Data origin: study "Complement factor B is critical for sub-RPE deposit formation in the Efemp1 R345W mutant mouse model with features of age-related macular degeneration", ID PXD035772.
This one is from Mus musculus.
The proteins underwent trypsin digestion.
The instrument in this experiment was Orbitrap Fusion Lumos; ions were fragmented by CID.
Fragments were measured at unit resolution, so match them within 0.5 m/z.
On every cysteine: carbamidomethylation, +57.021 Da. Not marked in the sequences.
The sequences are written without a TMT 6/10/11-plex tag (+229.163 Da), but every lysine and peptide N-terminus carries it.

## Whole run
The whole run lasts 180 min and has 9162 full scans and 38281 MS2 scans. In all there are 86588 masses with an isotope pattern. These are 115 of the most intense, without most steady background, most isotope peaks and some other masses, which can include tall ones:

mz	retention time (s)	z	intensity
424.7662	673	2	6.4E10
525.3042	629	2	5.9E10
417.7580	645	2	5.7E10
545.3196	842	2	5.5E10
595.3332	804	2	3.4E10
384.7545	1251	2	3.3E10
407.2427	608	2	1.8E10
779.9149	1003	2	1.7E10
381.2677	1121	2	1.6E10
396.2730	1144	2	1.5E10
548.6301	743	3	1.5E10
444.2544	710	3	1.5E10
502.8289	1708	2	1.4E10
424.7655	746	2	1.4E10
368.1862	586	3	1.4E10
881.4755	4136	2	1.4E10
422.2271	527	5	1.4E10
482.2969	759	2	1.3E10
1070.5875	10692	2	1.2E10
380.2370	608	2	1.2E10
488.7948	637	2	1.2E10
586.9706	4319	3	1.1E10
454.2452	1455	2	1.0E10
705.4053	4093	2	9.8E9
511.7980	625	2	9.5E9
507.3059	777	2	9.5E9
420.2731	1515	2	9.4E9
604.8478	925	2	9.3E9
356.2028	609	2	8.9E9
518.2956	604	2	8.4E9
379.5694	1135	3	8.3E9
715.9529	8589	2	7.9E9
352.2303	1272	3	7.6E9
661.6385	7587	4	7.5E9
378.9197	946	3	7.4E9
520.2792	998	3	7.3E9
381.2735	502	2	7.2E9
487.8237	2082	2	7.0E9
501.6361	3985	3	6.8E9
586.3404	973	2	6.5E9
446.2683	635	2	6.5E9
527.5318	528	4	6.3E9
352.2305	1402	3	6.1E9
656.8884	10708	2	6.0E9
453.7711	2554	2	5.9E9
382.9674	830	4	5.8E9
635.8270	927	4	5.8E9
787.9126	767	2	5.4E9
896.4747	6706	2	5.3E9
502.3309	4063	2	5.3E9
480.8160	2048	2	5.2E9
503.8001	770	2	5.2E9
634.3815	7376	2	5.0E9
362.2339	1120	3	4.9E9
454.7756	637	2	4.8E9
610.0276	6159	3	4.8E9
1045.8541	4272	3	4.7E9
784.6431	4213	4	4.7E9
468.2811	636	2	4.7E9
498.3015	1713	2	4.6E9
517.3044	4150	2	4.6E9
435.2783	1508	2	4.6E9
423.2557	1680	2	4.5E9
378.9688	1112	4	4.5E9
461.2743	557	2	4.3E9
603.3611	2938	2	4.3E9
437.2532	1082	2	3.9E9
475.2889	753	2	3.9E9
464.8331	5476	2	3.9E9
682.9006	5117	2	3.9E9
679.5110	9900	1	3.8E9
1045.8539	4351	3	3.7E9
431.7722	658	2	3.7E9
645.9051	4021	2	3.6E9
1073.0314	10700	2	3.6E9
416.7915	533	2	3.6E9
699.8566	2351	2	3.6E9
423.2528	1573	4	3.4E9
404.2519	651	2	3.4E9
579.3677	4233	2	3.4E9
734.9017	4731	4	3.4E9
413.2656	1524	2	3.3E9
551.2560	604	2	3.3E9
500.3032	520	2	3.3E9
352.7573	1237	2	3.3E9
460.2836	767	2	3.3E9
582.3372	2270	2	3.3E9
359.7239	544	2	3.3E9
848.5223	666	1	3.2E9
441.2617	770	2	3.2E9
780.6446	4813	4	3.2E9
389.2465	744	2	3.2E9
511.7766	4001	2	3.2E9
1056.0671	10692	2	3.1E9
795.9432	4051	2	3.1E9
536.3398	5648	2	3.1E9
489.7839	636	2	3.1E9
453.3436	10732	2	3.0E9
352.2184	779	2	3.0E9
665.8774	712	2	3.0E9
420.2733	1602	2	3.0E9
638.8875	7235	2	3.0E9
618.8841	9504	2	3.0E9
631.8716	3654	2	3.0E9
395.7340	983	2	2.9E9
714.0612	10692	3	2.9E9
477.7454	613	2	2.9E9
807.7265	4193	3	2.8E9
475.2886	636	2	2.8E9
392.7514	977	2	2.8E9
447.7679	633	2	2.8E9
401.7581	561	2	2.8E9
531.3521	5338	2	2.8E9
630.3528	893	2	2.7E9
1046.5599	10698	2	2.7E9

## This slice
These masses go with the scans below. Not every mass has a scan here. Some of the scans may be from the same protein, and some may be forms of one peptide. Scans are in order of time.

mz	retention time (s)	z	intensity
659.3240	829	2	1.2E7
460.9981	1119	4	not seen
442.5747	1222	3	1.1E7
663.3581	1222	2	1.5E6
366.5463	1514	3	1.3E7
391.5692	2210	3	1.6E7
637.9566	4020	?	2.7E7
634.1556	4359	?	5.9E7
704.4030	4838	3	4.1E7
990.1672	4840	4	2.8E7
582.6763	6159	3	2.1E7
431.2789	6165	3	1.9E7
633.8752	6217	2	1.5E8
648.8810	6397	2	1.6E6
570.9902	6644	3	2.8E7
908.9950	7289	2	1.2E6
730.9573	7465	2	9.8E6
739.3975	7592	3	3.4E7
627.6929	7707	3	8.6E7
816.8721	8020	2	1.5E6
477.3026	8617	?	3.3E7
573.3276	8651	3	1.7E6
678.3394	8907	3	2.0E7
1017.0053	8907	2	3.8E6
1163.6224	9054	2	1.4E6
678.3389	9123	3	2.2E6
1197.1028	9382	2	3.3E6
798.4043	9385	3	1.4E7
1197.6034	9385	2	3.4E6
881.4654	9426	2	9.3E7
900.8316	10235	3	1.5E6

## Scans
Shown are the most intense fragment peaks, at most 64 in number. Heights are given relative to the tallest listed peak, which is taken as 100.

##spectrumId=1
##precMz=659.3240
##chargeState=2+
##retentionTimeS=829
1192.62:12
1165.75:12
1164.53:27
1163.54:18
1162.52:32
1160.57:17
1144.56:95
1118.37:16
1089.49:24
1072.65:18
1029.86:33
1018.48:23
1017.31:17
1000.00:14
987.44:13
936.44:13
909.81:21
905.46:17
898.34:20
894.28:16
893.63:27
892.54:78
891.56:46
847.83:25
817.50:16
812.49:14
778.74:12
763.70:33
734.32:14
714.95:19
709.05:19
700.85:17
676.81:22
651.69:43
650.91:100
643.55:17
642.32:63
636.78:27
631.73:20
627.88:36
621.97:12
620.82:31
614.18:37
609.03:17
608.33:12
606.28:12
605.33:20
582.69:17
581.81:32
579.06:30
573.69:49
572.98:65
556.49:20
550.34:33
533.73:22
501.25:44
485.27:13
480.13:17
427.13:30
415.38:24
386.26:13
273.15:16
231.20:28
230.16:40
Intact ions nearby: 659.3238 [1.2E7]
Sequences that fit:
#1 ALSTCEHDR (prob. 90%)
Assigned peaks:
a1: 273.15
a2: 386.26
y3: 427.13
b3: 501.25
y6: 817.50
b6: 891.56
y8: 1017.31

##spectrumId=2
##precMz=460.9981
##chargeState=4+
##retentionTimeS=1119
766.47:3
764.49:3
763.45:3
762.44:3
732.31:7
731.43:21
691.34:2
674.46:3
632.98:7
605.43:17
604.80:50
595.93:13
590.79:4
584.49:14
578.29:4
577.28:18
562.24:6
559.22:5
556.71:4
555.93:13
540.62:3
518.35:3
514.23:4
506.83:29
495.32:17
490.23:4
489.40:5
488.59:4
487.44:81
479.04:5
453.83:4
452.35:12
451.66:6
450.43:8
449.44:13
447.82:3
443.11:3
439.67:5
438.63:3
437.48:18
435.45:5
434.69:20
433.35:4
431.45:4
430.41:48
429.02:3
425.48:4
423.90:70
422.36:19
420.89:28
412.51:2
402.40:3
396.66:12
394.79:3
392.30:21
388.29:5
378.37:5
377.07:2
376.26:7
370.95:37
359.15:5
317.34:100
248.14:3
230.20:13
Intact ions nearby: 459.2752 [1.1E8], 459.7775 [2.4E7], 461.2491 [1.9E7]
Sequences that fit:
#1 EMSPGHGPGETRK (prob. 99%)
Assigned peaks:
y3^2: 317.34
y8^3: 370.95
y1: 376.26
y1 M+1: 377.07
y10^3: 422.36
b6^2: 434.69
y7^2: 487.44
y12^3: 495.32
y8^2: 555.93
b3: 577.28
b3 M+1: 578.29
y9^2: 584.49
b10-18^2: 595.93
b10^2: 604.80
b4: 674.46
b5: 731.43
b5 M+1: 732.31
y4: 762.44

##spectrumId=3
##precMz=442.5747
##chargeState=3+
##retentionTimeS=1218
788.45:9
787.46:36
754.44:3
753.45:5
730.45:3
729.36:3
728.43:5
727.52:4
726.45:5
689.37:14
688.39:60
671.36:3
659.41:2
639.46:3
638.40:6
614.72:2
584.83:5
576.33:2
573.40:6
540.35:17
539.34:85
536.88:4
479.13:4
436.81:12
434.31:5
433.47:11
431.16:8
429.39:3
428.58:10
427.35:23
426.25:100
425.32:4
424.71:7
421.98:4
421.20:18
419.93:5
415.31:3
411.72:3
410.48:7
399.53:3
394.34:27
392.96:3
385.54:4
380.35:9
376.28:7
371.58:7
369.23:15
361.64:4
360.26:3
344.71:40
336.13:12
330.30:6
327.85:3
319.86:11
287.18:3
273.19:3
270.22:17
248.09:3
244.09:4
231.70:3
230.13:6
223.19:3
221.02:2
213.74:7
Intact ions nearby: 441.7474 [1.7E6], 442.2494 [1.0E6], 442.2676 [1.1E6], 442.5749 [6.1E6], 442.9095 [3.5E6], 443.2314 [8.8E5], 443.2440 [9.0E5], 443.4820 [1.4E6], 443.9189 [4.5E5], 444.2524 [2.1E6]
Sequences that fit:
#1 SQQDVLGGHR (prob. 99%)
Assigned peaks:
y5^2: 270.22
y6^2: 319.86
b4^2: 344.71
y3: 369.23
b5^2: 394.34
y4: 426.25
y4 M+1: 427.35
p-18^3: 436.81
y5: 539.34
y5 M+1: 540.35
b3: 573.40
b9^2: 576.33
y6: 638.40
y6 M+1: 639.46
b4-17: 671.36
b4: 688.39
b4 M+1: 689.37
y7: 753.45
y7 M+1: 754.44
b5: 787.46
b5 M+1: 788.45

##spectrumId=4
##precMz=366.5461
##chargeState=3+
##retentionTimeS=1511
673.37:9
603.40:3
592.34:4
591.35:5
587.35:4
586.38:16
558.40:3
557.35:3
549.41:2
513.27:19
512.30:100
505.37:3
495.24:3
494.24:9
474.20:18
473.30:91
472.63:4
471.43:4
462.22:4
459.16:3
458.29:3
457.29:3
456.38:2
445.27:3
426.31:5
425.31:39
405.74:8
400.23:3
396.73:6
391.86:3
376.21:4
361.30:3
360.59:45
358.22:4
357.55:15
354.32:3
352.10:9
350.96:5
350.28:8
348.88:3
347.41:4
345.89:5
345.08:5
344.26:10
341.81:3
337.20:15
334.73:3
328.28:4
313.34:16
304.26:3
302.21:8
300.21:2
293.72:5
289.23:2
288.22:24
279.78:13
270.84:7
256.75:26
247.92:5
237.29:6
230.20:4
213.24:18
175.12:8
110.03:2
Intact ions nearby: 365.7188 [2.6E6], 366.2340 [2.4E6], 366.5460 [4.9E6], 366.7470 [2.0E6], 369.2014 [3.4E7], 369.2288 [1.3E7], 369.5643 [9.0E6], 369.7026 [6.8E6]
Sequences that fit:
#1 NEISHLR (prob. 99%)
Assigned peaks:
immonium H: 110.03
y1: 175.12
y3^2: 213.24
y4^2: 256.75
y2: 288.22
y5^2: 313.34
b4^2: 337.20
b1: 344.26
p-18^3: 360.59
b5^2: 405.74
y3: 425.31
y3 M+1: 426.31
a2: 445.27
b2: 473.30
b2 M+1: 474.20
y4: 512.30
y4 M+1: 513.27
a3: 558.40
b3: 586.38
b3 M+1: 587.35
b4: 673.37

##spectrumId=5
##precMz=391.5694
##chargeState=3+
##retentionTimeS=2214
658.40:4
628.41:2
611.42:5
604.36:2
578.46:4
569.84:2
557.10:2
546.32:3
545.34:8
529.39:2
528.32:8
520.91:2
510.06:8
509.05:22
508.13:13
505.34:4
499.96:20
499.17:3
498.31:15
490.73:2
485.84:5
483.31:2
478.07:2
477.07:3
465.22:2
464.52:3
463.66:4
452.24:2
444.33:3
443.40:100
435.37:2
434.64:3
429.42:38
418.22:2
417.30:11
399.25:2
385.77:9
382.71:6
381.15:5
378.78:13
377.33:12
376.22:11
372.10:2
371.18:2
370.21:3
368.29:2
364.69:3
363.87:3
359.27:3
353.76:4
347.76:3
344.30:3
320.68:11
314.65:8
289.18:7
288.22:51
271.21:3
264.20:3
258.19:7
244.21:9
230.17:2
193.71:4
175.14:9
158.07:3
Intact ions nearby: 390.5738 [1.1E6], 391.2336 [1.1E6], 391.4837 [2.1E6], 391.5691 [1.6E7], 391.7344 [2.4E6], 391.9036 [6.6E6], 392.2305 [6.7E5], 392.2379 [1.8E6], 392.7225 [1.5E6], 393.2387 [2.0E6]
Sequences that fit:
#1 RELQELR (prob. 99%)
Assigned peaks:
y1: 175.14
y2: 288.22
y5-18^2: 320.68
b4^2: 378.78
y3: 417.30
y3 M+1: 418.22
b5^2: 443.40
b2-17: 498.31
b2-17 M+1: 499.17
b6^2: 499.96
y4-17: 528.32
y4-17 M+1: 529.39
y4: 545.34
y4 M+1: 546.32
y5: 658.40

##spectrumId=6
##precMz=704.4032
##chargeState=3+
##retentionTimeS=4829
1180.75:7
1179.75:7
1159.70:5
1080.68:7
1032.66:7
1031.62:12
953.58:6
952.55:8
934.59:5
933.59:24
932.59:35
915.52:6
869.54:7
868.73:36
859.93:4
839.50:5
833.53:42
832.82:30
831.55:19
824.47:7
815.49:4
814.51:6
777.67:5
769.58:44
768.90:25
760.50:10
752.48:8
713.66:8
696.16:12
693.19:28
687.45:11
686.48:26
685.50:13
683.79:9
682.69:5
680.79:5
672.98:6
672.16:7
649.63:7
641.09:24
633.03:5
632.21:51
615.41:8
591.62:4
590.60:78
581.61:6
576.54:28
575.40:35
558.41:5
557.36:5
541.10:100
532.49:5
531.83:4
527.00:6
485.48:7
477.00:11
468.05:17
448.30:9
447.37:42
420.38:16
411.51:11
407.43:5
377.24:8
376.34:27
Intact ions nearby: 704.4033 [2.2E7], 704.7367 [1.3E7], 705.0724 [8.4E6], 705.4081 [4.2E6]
Sequences that fit:
#1 GNLTHSLQVTQQQAK (prob. 99%)
Assigned peaks:
y1: 376.34
y1 M+1: 377.24
b6^2: 420.38
y2: 447.37
y2 M+1: 448.30
b7-18^2: 468.05
b7^2: 477.00
b8-18^2: 531.83
b8^2: 541.10
y3-18: 557.36
y3: 575.40
b9^2: 590.60
b4: 615.41
b10^2: 641.09
y4-18: 685.50
y4-17: 686.48
y4-17 M+1: 687.45
b11-18^2: 696.16
b5: 752.48
b12^2: 768.90
y5-17: 814.51
y5: 831.55
b13^2: 832.82
b6: 839.50
b14^2: 868.73
y6-17: 915.52
y6: 932.59
y6 M+1: 933.59
b7: 952.55
b7 M+1: 953.58
y7: 1031.62
y7 M+1: 1032.66
b8: 1080.68
y8: 1159.70
b9: 1179.75
b9 M+1: 1180.75

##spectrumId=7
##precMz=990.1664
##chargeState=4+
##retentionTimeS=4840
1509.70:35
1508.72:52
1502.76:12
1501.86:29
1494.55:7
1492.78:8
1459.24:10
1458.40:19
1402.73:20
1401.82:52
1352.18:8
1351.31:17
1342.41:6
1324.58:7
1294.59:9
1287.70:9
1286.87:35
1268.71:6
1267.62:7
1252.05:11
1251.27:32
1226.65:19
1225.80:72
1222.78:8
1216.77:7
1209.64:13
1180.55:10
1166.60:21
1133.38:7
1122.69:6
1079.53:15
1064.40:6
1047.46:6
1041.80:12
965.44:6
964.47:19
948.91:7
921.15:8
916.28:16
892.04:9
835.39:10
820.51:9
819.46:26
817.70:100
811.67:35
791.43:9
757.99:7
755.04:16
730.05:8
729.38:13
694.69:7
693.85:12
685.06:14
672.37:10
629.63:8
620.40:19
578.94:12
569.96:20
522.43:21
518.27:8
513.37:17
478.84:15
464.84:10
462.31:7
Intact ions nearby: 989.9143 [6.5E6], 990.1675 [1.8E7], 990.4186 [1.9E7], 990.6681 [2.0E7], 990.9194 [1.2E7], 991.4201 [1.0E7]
Sequences that fit:
#1 CQPGFHSLTEAGCRPCSCDPSGSTDECNVETGR (prob. 99%)
Assigned peaks:
y4: 462.31
b6^2: 478.84
b2: 518.27
b7^2: 522.43
b8^2: 578.94
b9^2: 629.63
b4: 672.37
b10^2: 693.85
b11^2: 729.38
y14^2: 755.04
b12^2: 757.99
a5: 791.43
b19^3: 817.70
b5: 819.46
b5 M+1: 820.51
y7: 835.39
b14^2: 916.28
y8: 964.47
y8 M+1: 965.44
y28^3: 1047.46
y19^2: 1064.40
y9: 1079.53
b29^3: 1166.60
y10: 1180.55
b19-18^2: 1216.77
y21^2: 1222.78
b19^2: 1225.80
y22^2: 1251.27
y11: 1267.62
y11 M+1: 1268.71
y23^2: 1286.87
y12: 1324.58
y24^2: 1351.31
y25^2: 1401.82
y26^2: 1458.40
y27-18^2: 1492.78
y27^2: 1501.86
y14: 1508.72
y14 M+1: 1509.70

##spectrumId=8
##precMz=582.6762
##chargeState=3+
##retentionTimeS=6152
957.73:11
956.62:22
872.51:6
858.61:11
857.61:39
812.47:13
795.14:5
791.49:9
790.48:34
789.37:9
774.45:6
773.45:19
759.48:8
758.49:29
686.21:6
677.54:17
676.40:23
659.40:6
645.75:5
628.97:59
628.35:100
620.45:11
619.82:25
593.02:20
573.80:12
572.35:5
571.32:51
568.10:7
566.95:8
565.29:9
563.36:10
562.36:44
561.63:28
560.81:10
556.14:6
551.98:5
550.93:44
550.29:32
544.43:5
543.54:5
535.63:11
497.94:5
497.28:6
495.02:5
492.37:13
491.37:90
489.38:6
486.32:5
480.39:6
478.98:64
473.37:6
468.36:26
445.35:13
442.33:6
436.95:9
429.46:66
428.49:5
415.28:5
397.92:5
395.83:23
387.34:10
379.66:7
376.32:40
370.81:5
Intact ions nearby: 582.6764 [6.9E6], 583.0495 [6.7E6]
Sequences that fit:
#1 VITSQVVNNADK (prob. 99%)
Assigned peaks:
y1: 376.32
y5^2: 395.83
b6^2: 429.46
b2: 442.33
y6^2: 445.35
y2-18: 473.37
b7^2: 478.98
y2: 491.37
y2 M+1: 492.37
y7^2: 495.02
b3: 543.54
y3-18: 544.43
y3: 562.36
y3 M+1: 563.36
b9^2: 593.02
b10^2: 628.35
y4-17: 659.40
y4: 676.40
b5: 758.49
b5 M+1: 759.48
y5-17: 773.45
y5-17 M+1: 774.45
y5: 790.48
y5 M+1: 791.49
b6: 857.61
b6 M+1: 858.61
y6-17: 872.51
b7: 956.62
b7 M+1: 957.73

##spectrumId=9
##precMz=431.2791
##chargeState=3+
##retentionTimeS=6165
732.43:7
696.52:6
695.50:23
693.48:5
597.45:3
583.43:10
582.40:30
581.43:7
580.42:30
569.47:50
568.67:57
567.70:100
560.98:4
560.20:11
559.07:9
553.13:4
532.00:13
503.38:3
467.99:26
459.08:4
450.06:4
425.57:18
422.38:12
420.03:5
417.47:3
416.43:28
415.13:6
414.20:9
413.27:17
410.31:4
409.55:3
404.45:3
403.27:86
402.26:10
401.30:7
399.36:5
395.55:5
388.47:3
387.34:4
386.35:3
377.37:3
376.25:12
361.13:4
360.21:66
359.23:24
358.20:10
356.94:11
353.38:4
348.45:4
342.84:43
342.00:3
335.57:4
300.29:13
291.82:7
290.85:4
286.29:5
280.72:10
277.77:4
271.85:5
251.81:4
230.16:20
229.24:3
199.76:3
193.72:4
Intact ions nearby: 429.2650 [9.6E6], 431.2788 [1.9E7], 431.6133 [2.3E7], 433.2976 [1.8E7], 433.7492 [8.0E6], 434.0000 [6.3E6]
Sequences that fit:
#1 RVNLFGK (prob. 90%)
Assigned peaks:
b3^2: 300.29
b4^2: 356.94
a1 or y1-18: 358.20
y1-17: 359.23
y1: 376.25
y1 M+1: 377.37
b1: 386.35
p-18^3: 425.57
y3: 580.42
b3-17: 582.40
b3-17 M+1: 583.43
y4: 693.48

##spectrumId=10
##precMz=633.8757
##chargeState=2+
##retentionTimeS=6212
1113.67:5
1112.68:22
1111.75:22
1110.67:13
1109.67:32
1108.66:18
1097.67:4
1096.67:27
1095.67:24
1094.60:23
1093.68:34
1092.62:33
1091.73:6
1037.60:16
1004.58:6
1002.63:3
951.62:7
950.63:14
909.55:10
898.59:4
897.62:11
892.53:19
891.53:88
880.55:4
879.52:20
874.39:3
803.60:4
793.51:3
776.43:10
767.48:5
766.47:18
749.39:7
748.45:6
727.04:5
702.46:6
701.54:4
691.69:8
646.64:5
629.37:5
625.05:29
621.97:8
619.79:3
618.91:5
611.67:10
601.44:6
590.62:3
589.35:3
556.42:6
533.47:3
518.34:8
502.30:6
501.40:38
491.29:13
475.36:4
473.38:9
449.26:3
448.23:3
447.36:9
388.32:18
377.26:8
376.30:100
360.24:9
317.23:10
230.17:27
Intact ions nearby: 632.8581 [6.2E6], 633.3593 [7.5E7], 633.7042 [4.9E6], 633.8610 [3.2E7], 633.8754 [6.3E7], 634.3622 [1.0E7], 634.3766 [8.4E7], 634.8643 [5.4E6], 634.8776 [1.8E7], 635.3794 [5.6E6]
Sequences that fit:
#1 SALQFDK (prob. 99%)
Assigned peaks:
b1: 317.23
a2: 360.24
y1: 376.30
y1 M+1: 377.26
b2: 388.32
a3: 473.38
y2: 491.29
b3: 501.40
b3 M+1: 502.30
a4: 601.44
p-18^2: 625.05
b4: 629.37
y4-17: 749.39
y4: 766.47
y4 M+1: 767.48
b5: 776.43
b6-17: 874.39
y5: 879.52
y5 M+1: 880.55
b6: 891.53
b6 M+1: 892.53
y6: 950.63
y6 M+1: 951.62

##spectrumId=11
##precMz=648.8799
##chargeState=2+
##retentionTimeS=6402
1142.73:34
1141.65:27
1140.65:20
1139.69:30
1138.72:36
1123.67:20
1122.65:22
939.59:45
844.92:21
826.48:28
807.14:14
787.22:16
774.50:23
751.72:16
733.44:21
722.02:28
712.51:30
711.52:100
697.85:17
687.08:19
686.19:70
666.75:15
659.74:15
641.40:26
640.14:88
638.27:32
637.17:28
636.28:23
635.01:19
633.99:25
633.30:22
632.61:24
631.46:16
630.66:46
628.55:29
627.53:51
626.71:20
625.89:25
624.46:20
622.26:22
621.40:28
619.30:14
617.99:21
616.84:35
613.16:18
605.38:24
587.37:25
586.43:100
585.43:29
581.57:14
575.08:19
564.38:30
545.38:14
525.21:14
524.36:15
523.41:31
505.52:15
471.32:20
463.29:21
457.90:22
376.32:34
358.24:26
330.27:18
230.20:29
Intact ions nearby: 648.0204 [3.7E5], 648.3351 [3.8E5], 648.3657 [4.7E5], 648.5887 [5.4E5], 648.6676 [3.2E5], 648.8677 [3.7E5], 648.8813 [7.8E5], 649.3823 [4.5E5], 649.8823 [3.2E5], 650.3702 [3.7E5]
Sequences that fit:
#1 QLDFTSK (prob. 99%)
Assigned peaks:
a1: 330.27
b1: 358.24
y1: 376.32
y2: 463.29
b2: 471.32
y3: 564.38
b3: 586.43
b3 M+1: 587.37
p-18^2: 640.14
y4: 711.52
y4 M+1: 712.51
b4: 733.44
y5: 826.48
y6: 939.59

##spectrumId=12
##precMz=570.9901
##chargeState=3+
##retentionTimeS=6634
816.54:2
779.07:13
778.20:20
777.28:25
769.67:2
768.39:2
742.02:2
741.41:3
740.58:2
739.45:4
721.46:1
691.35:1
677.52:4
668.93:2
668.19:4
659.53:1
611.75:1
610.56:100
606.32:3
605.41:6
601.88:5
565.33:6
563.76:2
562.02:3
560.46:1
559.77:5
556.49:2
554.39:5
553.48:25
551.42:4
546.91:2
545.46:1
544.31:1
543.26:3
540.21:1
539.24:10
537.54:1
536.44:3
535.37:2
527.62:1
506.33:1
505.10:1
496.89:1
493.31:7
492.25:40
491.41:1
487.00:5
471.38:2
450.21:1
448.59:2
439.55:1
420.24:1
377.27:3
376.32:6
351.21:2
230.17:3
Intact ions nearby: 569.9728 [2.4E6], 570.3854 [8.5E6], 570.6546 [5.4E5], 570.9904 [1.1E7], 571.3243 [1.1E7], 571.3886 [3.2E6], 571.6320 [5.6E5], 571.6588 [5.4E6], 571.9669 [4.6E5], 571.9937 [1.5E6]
Sequences that fit:
#1 FDLPNREAYK (prob. 99%)
Assigned peaks:
y1: 376.32
b6^2: 487.00
b2: 492.25
b2 M+1: 493.31
y2: 539.24
y2 M+1: 540.21
b7^2: 551.42
b3: 605.41
b3 M+1: 606.32
y8^2 or y3: 610.56
y4: 739.45
y4 M+1: 740.58

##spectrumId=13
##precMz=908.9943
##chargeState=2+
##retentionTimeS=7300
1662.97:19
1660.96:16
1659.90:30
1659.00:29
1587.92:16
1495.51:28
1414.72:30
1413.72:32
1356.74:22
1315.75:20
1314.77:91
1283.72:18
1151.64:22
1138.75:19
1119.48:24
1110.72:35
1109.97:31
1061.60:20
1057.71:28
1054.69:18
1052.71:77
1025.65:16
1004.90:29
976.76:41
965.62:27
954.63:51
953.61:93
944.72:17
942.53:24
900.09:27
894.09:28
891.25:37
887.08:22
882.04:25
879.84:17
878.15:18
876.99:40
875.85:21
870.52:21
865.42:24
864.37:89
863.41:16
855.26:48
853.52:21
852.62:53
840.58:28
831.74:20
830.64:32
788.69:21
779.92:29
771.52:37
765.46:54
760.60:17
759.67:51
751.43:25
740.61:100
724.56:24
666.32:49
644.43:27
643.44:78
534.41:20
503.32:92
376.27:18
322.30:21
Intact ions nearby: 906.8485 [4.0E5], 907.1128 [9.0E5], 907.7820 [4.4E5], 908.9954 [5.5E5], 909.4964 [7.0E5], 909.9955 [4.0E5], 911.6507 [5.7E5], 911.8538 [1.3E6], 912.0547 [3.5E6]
Sequences that fit:
#1 SADYVVTGAW(+3.99)SAK (prob. 90%)
Assigned peaks:
y1: 376.27
b3: 503.32
y3: 534.41
b4: 666.32
y4: 724.56
b5: 765.46
y6: 852.62
y6 M+1: 853.52
b6: 864.37
b6 M+1: 865.42
p-18^2: 900.09
y7: 953.61
y7 M+1: 954.63
b7: 965.62
y8: 1052.71
y9: 1151.64
b10: 1283.72
y10: 1314.77
y10 M+1: 1315.75

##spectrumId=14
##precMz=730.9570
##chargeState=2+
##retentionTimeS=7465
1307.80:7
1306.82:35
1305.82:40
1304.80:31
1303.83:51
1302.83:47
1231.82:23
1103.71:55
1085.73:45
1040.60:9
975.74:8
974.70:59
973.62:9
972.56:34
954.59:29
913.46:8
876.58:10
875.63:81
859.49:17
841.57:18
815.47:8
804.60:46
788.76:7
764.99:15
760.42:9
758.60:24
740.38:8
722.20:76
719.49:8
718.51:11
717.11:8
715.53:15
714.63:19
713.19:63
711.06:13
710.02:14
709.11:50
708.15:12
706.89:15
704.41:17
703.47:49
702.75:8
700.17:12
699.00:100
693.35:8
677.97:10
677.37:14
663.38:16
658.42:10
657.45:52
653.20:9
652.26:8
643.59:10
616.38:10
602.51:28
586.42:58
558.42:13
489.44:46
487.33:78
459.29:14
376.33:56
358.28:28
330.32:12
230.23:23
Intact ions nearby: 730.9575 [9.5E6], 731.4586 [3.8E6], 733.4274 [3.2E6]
Sequences that fit:
#1 QEVATTLLK (prob. 99%)
Assigned peaks:
a1: 330.32
b1: 358.28
y1: 376.33
a2: 459.29
b2: 487.33
y2: 489.44
a3: 558.42
b3: 586.42
y3: 602.51
b4: 657.45
b4 M+1: 658.42
y4: 703.47
y4 M+1: 704.41
p-18^2: 722.20
b5-18: 740.38
b5: 758.60
y5: 804.60
b6-18: 841.57
b6: 859.49
y6: 875.63
y6 M+1: 876.58
b7-18: 954.59
b7: 972.56
b7 M+1: 973.62
y7: 974.70
y7 M+1: 975.74
b8: 1085.73
y8: 1103.71

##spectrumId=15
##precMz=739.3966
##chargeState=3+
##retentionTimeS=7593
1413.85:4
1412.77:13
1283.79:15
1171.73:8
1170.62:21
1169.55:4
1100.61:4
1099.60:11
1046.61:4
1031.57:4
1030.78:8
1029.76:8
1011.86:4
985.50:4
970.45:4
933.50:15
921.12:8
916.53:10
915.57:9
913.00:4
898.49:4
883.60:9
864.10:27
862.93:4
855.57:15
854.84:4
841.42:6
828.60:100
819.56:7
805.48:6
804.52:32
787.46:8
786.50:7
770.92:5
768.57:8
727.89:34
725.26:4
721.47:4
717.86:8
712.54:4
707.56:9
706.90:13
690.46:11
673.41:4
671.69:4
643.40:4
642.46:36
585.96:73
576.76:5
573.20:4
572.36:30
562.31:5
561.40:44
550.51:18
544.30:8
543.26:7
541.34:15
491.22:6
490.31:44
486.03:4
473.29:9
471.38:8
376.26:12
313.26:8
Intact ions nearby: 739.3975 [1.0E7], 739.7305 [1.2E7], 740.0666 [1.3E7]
Sequences that fit:
#1 QLTPVDSEALENEANK (prob. 99%)
Assigned peaks:
y1: 376.26
b2: 471.38
y2-17: 473.29
y2: 490.31
y2 M+1: 491.22
b8-18^2: 541.34
y3-17 or a3: 544.30
b8^2 or y8-18^2: 550.51
y3: 561.40
y3 M+1: 562.31
b3: 572.36
b3 M+1: 573.20
b9^2: 585.96
b10^2: 642.46
y4-17: 673.41
y4: 690.46
b11^2: 706.90
b5: 768.57
y5-18: 786.50
y5-17: 787.46
y5: 804.52
y5 M+1: 805.48
b13-18^2: 819.56
b13^2: 828.60
b14^2: 864.10
b6: 883.60
y6-18: 915.57
y6-17: 916.53
y6: 933.50
b7: 970.45
y7: 1046.61
b8: 1099.60
b9: 1170.62
b9 M+1: 1171.73
b10: 1283.79
b11: 1412.77
b11 M+1: 1413.85

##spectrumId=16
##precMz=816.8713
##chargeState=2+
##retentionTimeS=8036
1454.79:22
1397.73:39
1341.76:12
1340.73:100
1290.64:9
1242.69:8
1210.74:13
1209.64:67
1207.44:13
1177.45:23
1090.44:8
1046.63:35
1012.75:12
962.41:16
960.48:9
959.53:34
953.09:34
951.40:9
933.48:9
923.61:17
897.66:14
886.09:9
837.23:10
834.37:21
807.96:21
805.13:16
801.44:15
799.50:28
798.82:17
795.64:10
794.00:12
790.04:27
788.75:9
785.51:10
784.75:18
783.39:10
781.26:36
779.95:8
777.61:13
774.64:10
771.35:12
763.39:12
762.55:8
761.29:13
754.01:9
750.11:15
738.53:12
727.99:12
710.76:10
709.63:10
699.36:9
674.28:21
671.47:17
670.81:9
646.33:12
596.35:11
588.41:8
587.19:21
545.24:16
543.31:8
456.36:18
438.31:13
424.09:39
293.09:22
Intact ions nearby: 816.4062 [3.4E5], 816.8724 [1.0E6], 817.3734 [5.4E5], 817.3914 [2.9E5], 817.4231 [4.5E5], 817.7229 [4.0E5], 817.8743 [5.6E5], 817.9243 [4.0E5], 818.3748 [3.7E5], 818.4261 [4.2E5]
Sequences that fit:
#1 LLSQQCSYMGGC (prob. 99%)
Assigned peaks:
y3: 293.09
y4: 424.09
b2-18: 438.31
b2: 456.36
b3: 543.31
y5: 587.19
b4: 671.47
y6: 674.28
b5: 799.50
p-18^2: 807.96
y7: 834.37
b6: 959.53
b6 M+1: 960.48
y8: 962.41
b7: 1046.63
y9: 1090.44
y10: 1177.45
b8: 1209.64
b8 M+1: 1210.74
y11: 1290.64
b9: 1340.73
b9 M+1: 1341.76
b10: 1397.73
b11: 1454.79

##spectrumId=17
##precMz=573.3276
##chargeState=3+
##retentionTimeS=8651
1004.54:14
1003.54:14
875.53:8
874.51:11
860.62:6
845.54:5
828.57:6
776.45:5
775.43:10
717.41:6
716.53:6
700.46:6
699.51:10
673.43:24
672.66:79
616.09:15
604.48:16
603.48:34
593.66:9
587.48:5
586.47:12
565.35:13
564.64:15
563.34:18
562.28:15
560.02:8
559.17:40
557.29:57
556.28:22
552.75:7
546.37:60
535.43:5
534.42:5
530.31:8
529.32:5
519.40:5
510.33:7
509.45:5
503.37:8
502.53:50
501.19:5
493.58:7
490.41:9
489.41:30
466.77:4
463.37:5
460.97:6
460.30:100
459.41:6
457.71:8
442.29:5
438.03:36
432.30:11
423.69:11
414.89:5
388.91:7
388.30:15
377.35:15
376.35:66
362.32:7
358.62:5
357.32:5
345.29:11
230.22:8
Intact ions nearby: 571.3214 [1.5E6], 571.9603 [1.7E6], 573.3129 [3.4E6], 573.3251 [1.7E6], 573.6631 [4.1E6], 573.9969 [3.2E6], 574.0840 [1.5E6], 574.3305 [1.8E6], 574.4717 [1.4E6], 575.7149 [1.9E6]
Sequences that fit: unknown

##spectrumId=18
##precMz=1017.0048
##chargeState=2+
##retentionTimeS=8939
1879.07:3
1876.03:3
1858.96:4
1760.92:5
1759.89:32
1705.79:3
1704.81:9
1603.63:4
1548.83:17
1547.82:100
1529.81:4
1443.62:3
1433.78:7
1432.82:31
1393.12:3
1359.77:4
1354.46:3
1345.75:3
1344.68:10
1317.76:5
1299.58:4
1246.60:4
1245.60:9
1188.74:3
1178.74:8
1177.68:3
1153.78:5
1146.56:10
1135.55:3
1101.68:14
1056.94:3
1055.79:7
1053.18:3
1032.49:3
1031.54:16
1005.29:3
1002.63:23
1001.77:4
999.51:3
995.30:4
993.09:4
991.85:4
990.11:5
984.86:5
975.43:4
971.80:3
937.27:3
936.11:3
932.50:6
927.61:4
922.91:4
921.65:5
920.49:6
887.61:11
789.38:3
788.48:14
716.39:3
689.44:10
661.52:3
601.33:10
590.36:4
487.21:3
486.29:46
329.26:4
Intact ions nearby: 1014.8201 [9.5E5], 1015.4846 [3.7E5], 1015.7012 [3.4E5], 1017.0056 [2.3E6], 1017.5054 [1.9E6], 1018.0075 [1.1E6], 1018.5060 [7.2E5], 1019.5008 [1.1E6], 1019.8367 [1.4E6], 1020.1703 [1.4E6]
Sequences that fit:
#1 VTCVVVDVSEDDPDVR (prob. 99%)
Assigned peaks:
b1: 329.26
y4: 486.29
y4 M+1: 487.21
b3: 590.36
y5: 601.33
a4: 661.52
b4: 689.44
y6: 716.39
b5: 788.48
b5 M+1: 789.38
b6: 887.61
y8: 932.50
b7: 1002.63
y9: 1031.54
y9 M+1: 1032.49
b8: 1101.68
y10: 1146.56
b9: 1188.74
y11: 1245.60
y11 M+1: 1246.60
b10: 1317.76
y12: 1344.68
y12 M+1: 1345.75
b11: 1432.82
b11 M+1: 1433.78
y13: 1443.62
b12-18: 1529.81
b12: 1547.82
b12 M+1: 1548.83
y15: 1704.81
y15 M+1: 1705.79
b14: 1759.89
b14 M+1: 1760.92
b15: 1858.96

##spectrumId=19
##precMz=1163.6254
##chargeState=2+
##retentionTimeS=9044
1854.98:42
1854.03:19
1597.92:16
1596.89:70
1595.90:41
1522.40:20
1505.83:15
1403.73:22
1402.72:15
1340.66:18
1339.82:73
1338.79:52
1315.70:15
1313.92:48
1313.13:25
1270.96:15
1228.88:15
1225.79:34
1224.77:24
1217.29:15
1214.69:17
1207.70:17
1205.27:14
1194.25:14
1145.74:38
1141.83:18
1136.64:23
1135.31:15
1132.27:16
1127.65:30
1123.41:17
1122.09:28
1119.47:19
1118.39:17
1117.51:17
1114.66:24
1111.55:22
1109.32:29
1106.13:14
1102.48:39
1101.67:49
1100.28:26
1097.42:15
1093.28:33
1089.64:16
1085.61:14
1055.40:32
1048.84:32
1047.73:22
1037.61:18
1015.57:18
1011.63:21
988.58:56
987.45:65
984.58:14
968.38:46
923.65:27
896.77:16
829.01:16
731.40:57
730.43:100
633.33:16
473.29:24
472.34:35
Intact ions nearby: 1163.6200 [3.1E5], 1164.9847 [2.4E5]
Sequences that fit:
#1 LEPSGPISTINPCPPCK at M+1 (prob. 99%)
Assigned peaks:
b2: 472.34
y3: 633.33
y4: 730.43
y4 M+1: 731.40
b7: 923.65
y6: 987.45
y7: 1101.67
y7 M+1: 1102.48
b9: 1111.55
y8: 1214.69
b10: 1224.77
y9: 1315.70
b11: 1338.79
y10: 1402.72
b13: 1595.90
y15: 1854.03

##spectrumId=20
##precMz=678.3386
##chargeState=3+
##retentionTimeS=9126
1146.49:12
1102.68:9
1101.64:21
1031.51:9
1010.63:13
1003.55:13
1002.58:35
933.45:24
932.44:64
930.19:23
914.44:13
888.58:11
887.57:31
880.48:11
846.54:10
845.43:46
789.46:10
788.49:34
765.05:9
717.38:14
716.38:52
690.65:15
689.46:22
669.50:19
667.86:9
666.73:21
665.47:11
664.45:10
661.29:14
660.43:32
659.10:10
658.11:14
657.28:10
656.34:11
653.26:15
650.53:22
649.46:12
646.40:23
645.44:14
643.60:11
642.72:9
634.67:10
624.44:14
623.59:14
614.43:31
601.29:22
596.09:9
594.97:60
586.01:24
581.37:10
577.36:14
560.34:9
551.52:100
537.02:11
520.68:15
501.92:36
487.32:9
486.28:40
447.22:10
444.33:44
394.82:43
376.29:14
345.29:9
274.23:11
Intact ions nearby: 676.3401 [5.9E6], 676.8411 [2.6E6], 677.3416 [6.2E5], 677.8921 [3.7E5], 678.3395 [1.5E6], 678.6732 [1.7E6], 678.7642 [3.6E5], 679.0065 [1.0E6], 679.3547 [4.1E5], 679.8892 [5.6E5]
The same neutral mass as scan 18, in a different charge state, but 3 min later. Recurring here: scan 18's b7, b8, y4, y5, y6, y8, y9 and y10.
Sequences that fit:
#1 VTCVVVDVSEDDPDVR (prob. 99%)
Assigned peaks:
y2: 274.23
b5^2: 394.82
b6^2: 444.33
y4: 486.28
y4 M+1: 487.32
b7^2: 501.92
b8^2: 551.52
b9-18^2: 586.01
b9^2: 594.97
y5: 601.29
y11^2: 623.59
b10-18^2: 650.53
b4: 689.46
y6: 716.38
y6 M+1: 717.38
b5: 788.49
b5 M+1: 789.46
y7: 845.43
y7 M+1: 846.54
b14^2: 880.48
b6: 887.57
b6 M+1: 888.58
y8-18: 914.44
b15^2: 930.19
y8: 932.44
y8 M+1: 933.45
b7: 1002.58
b7 M+1: 1003.55
y9: 1031.51
b8: 1101.64
b8 M+1: 1102.68
y10: 1146.49

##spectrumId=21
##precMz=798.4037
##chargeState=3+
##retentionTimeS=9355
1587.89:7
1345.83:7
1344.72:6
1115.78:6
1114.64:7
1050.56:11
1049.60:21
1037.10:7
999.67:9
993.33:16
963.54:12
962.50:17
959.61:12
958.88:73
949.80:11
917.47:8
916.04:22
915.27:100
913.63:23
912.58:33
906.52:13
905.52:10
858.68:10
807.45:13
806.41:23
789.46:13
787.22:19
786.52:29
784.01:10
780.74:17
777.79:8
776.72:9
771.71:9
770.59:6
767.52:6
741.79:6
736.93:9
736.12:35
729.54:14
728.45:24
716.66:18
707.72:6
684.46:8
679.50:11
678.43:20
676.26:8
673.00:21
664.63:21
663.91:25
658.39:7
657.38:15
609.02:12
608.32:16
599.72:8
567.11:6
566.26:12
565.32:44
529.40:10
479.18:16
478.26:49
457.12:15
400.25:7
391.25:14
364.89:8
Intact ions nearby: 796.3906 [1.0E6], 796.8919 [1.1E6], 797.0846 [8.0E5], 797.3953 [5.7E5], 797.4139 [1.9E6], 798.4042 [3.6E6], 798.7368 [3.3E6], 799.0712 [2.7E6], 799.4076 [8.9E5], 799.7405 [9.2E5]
Sequences that fit:
#1 DLAQAALSDTESGVQLSSSER (prob. 99%)
Assigned peaks:
b5^2: 364.89
y3: 391.25
b6^2: 400.25
y4: 478.26
y4 M+1: 479.18
b3: 529.40
y5: 565.32
y5 M+1: 566.26
b10^2: 608.32
b4: 657.38
b4 M+1: 658.39
b11-18^2: 663.91
b11^2: 673.00
y6: 678.43
y6 M+1: 679.50
b12^2: 716.66
b5: 728.45
b5 M+1: 729.54
b13-18^2: 736.12
y14^2: 741.79
y7: 806.41
y7 M+1: 807.45
b15^2: 858.68
y8: 905.52
b7: 912.58
b7 M+1: 913.63
b16^2: 915.27
b17^2: 958.88
y19-18^2: 959.61
y9: 962.50
y9 M+1: 963.54
b8: 999.67
y10: 1049.60
y10 M+1: 1050.56
b9: 1114.64
b9 M+1: 1115.78
b11: 1344.72
b14: 1587.89

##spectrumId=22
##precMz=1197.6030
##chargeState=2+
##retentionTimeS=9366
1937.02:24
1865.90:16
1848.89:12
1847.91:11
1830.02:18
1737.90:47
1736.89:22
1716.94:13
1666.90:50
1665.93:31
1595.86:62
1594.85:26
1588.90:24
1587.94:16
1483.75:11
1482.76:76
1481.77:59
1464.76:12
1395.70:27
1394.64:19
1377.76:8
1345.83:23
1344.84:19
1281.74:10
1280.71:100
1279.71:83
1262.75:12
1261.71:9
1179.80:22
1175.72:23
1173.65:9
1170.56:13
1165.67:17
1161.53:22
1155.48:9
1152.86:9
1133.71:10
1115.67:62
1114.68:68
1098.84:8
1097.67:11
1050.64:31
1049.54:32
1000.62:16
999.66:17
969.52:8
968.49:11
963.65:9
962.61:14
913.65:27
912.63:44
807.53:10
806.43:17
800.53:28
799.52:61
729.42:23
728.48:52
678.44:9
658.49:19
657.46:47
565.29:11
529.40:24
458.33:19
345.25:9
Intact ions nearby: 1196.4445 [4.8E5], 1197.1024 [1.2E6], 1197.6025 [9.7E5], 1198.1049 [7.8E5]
Sequences that fit:
#1 DLAQAALSDTESGVQLSSSER at M+1 (prob. 90%)
Assigned peaks:
b1: 345.25
b2: 458.33
b3: 529.40
y5: 565.29
b4: 657.46
b4 M+1: 658.49
y6: 678.44
b5: 728.48
b5 M+1: 729.42
b6: 799.52
b6 M+1: 800.53
y7: 806.43
y7 M+1: 807.53
b7: 912.63
b7 M+1: 913.65
y9: 962.61
y9 M+1: 963.65
y19^2: 968.49
b8: 999.66
y10: 1049.54
b9-17: 1097.67
b9-17 M+1: 1098.84
b9: 1114.68
y11-17: 1161.53
y12-18: 1261.71
y12-17: 1262.75
y12: 1279.71
b11: 1344.84
y13-17: 1377.76
y13: 1394.64
y14-17: 1464.76
y14: 1481.77
b14: 1587.94
y15: 1594.85
y16: 1665.93
y17: 1736.89
y18-17: 1847.91
y18-17 M+1: 1848.89

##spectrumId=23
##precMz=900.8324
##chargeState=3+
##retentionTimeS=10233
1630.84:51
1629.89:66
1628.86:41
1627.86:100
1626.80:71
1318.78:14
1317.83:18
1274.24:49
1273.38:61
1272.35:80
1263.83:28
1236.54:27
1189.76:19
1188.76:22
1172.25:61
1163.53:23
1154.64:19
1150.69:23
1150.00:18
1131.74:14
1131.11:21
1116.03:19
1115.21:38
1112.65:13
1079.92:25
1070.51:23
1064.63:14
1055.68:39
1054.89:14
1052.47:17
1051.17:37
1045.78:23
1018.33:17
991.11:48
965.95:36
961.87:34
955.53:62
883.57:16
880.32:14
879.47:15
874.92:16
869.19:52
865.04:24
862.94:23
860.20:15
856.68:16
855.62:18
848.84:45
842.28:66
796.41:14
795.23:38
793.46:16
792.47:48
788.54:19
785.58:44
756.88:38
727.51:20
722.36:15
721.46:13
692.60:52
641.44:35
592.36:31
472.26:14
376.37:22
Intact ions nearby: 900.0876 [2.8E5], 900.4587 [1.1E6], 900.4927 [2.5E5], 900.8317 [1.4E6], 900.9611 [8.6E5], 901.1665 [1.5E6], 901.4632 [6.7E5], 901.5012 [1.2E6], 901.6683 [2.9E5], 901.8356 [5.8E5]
Sequences that fit:
#1 EIAALQQERDEGLLLAESEK (prob. 99%)
Assigned peaks:
y1: 376.37
b2: 472.26
y3: 592.36
b10^2: 692.60
y4: 721.46
b5: 727.51
b11^2: 756.88
b12^2: 785.58
y5: 792.47
y5 M+1: 793.46
y12^2: 795.23
b13^2: 842.28
b6: 855.62
b15^2: 955.53
b17^2: 1054.89
y17^2: 1079.92
b8: 1112.65
y18^2: 1115.21
y8: 1131.74
y9: 1188.76
y9 M+1: 1189.76
y10: 1317.83
y10 M+1: 1318.78

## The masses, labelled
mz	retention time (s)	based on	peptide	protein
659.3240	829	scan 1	ALSTCEHDR	Crocc
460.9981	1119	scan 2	EMSPGHGPGETRK	Epb41l2
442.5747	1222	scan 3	SQQDVLGGHR	Lama1
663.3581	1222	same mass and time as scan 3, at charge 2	SQQDVLGGHR	Lama1
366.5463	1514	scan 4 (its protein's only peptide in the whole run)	NEISHLR	Gbp3 (rests on one peptide)
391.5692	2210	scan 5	RELQELR	Crocc (or a close relative)
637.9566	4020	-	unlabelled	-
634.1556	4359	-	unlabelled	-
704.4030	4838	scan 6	GNLTHSLQVTQQQAK	Crocc
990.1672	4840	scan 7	CQPGFHSLTEAGCRPCSCDPSGSTDECNVETGR	a variant or close relative of Lamc1
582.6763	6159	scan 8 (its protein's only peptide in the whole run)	VITSQVVNNADK	Itih1 (rests on one peptide)
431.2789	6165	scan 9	RVNLFGK	Fmo2
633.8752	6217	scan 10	SALQFDK	Crocc
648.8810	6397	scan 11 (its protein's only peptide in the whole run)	QLDFTSK	Prkx (rests on one peptide)
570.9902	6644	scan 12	FDLPNREAYK	Srl
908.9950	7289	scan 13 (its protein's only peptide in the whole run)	SADYVVTGAW(+3.99)SAK	Psat1 (rests on one peptide)
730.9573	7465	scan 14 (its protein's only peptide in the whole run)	QEVATTLLK	Rasa4 (rests on one peptide)
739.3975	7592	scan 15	QLTPVDSEALENEANK	Lamc1
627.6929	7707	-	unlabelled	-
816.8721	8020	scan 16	LLSQQCSYMGGC	Srl
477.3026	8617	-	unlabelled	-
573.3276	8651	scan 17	unlabelled	-
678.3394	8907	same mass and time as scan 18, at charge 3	VTCVVVDVSEDDPDVR	MAb 110 heavy chain (A0A0F7QZE4)
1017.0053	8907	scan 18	VTCVVVDVSEDDPDVR	MAb 110 heavy chain (A0A0F7QZE4)
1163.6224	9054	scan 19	LEPSGPISTINPCPPCK at M+1	MAb 110 heavy chain (A0A0F7QZE4)
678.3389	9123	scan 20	VTCVVVDVSEDDPDVR	MAb 110 heavy chain (A0A0F7QZE4)
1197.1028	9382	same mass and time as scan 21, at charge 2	DLAQAALSDTESGVQLSSSER	Crocc
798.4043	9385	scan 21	DLAQAALSDTESGVQLSSSER	Crocc
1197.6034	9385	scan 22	DLAQAALSDTESGVQLSSSER at M+1	Crocc
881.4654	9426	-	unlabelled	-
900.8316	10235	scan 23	EIAALQQERDEGLLLAESEK	Crocc

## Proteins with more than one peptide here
- Scans 1, 5, 6, 10, 21, 22 and 23: 6 peptides of Rootletin (Crocc, Q8CJ40). These scans cover residues 457-477, 607-621, 1042-1061, 1281-1287, 1748-1756 and 1860-1866 of its 2009 residues. 1 of the peptides could also come from a close relative.
- Scans 7 and 15: 2 peptides of Laminin subunit gamma-1 (Lamc1, P02468) or of its close relatives.
- Scans 12 and 16: 2 peptides of Sarcalumenin (Srl, Q7TQ48). These scans cover residues 392-401 and 414-425 of its 472 residues.
- Scans 18, 19 and 20: 2 peptides of MAb 110 heavy chain (HC, A0A0F7QZE4). These scans cover residues 233-249 and 284-299 of its 472 residues.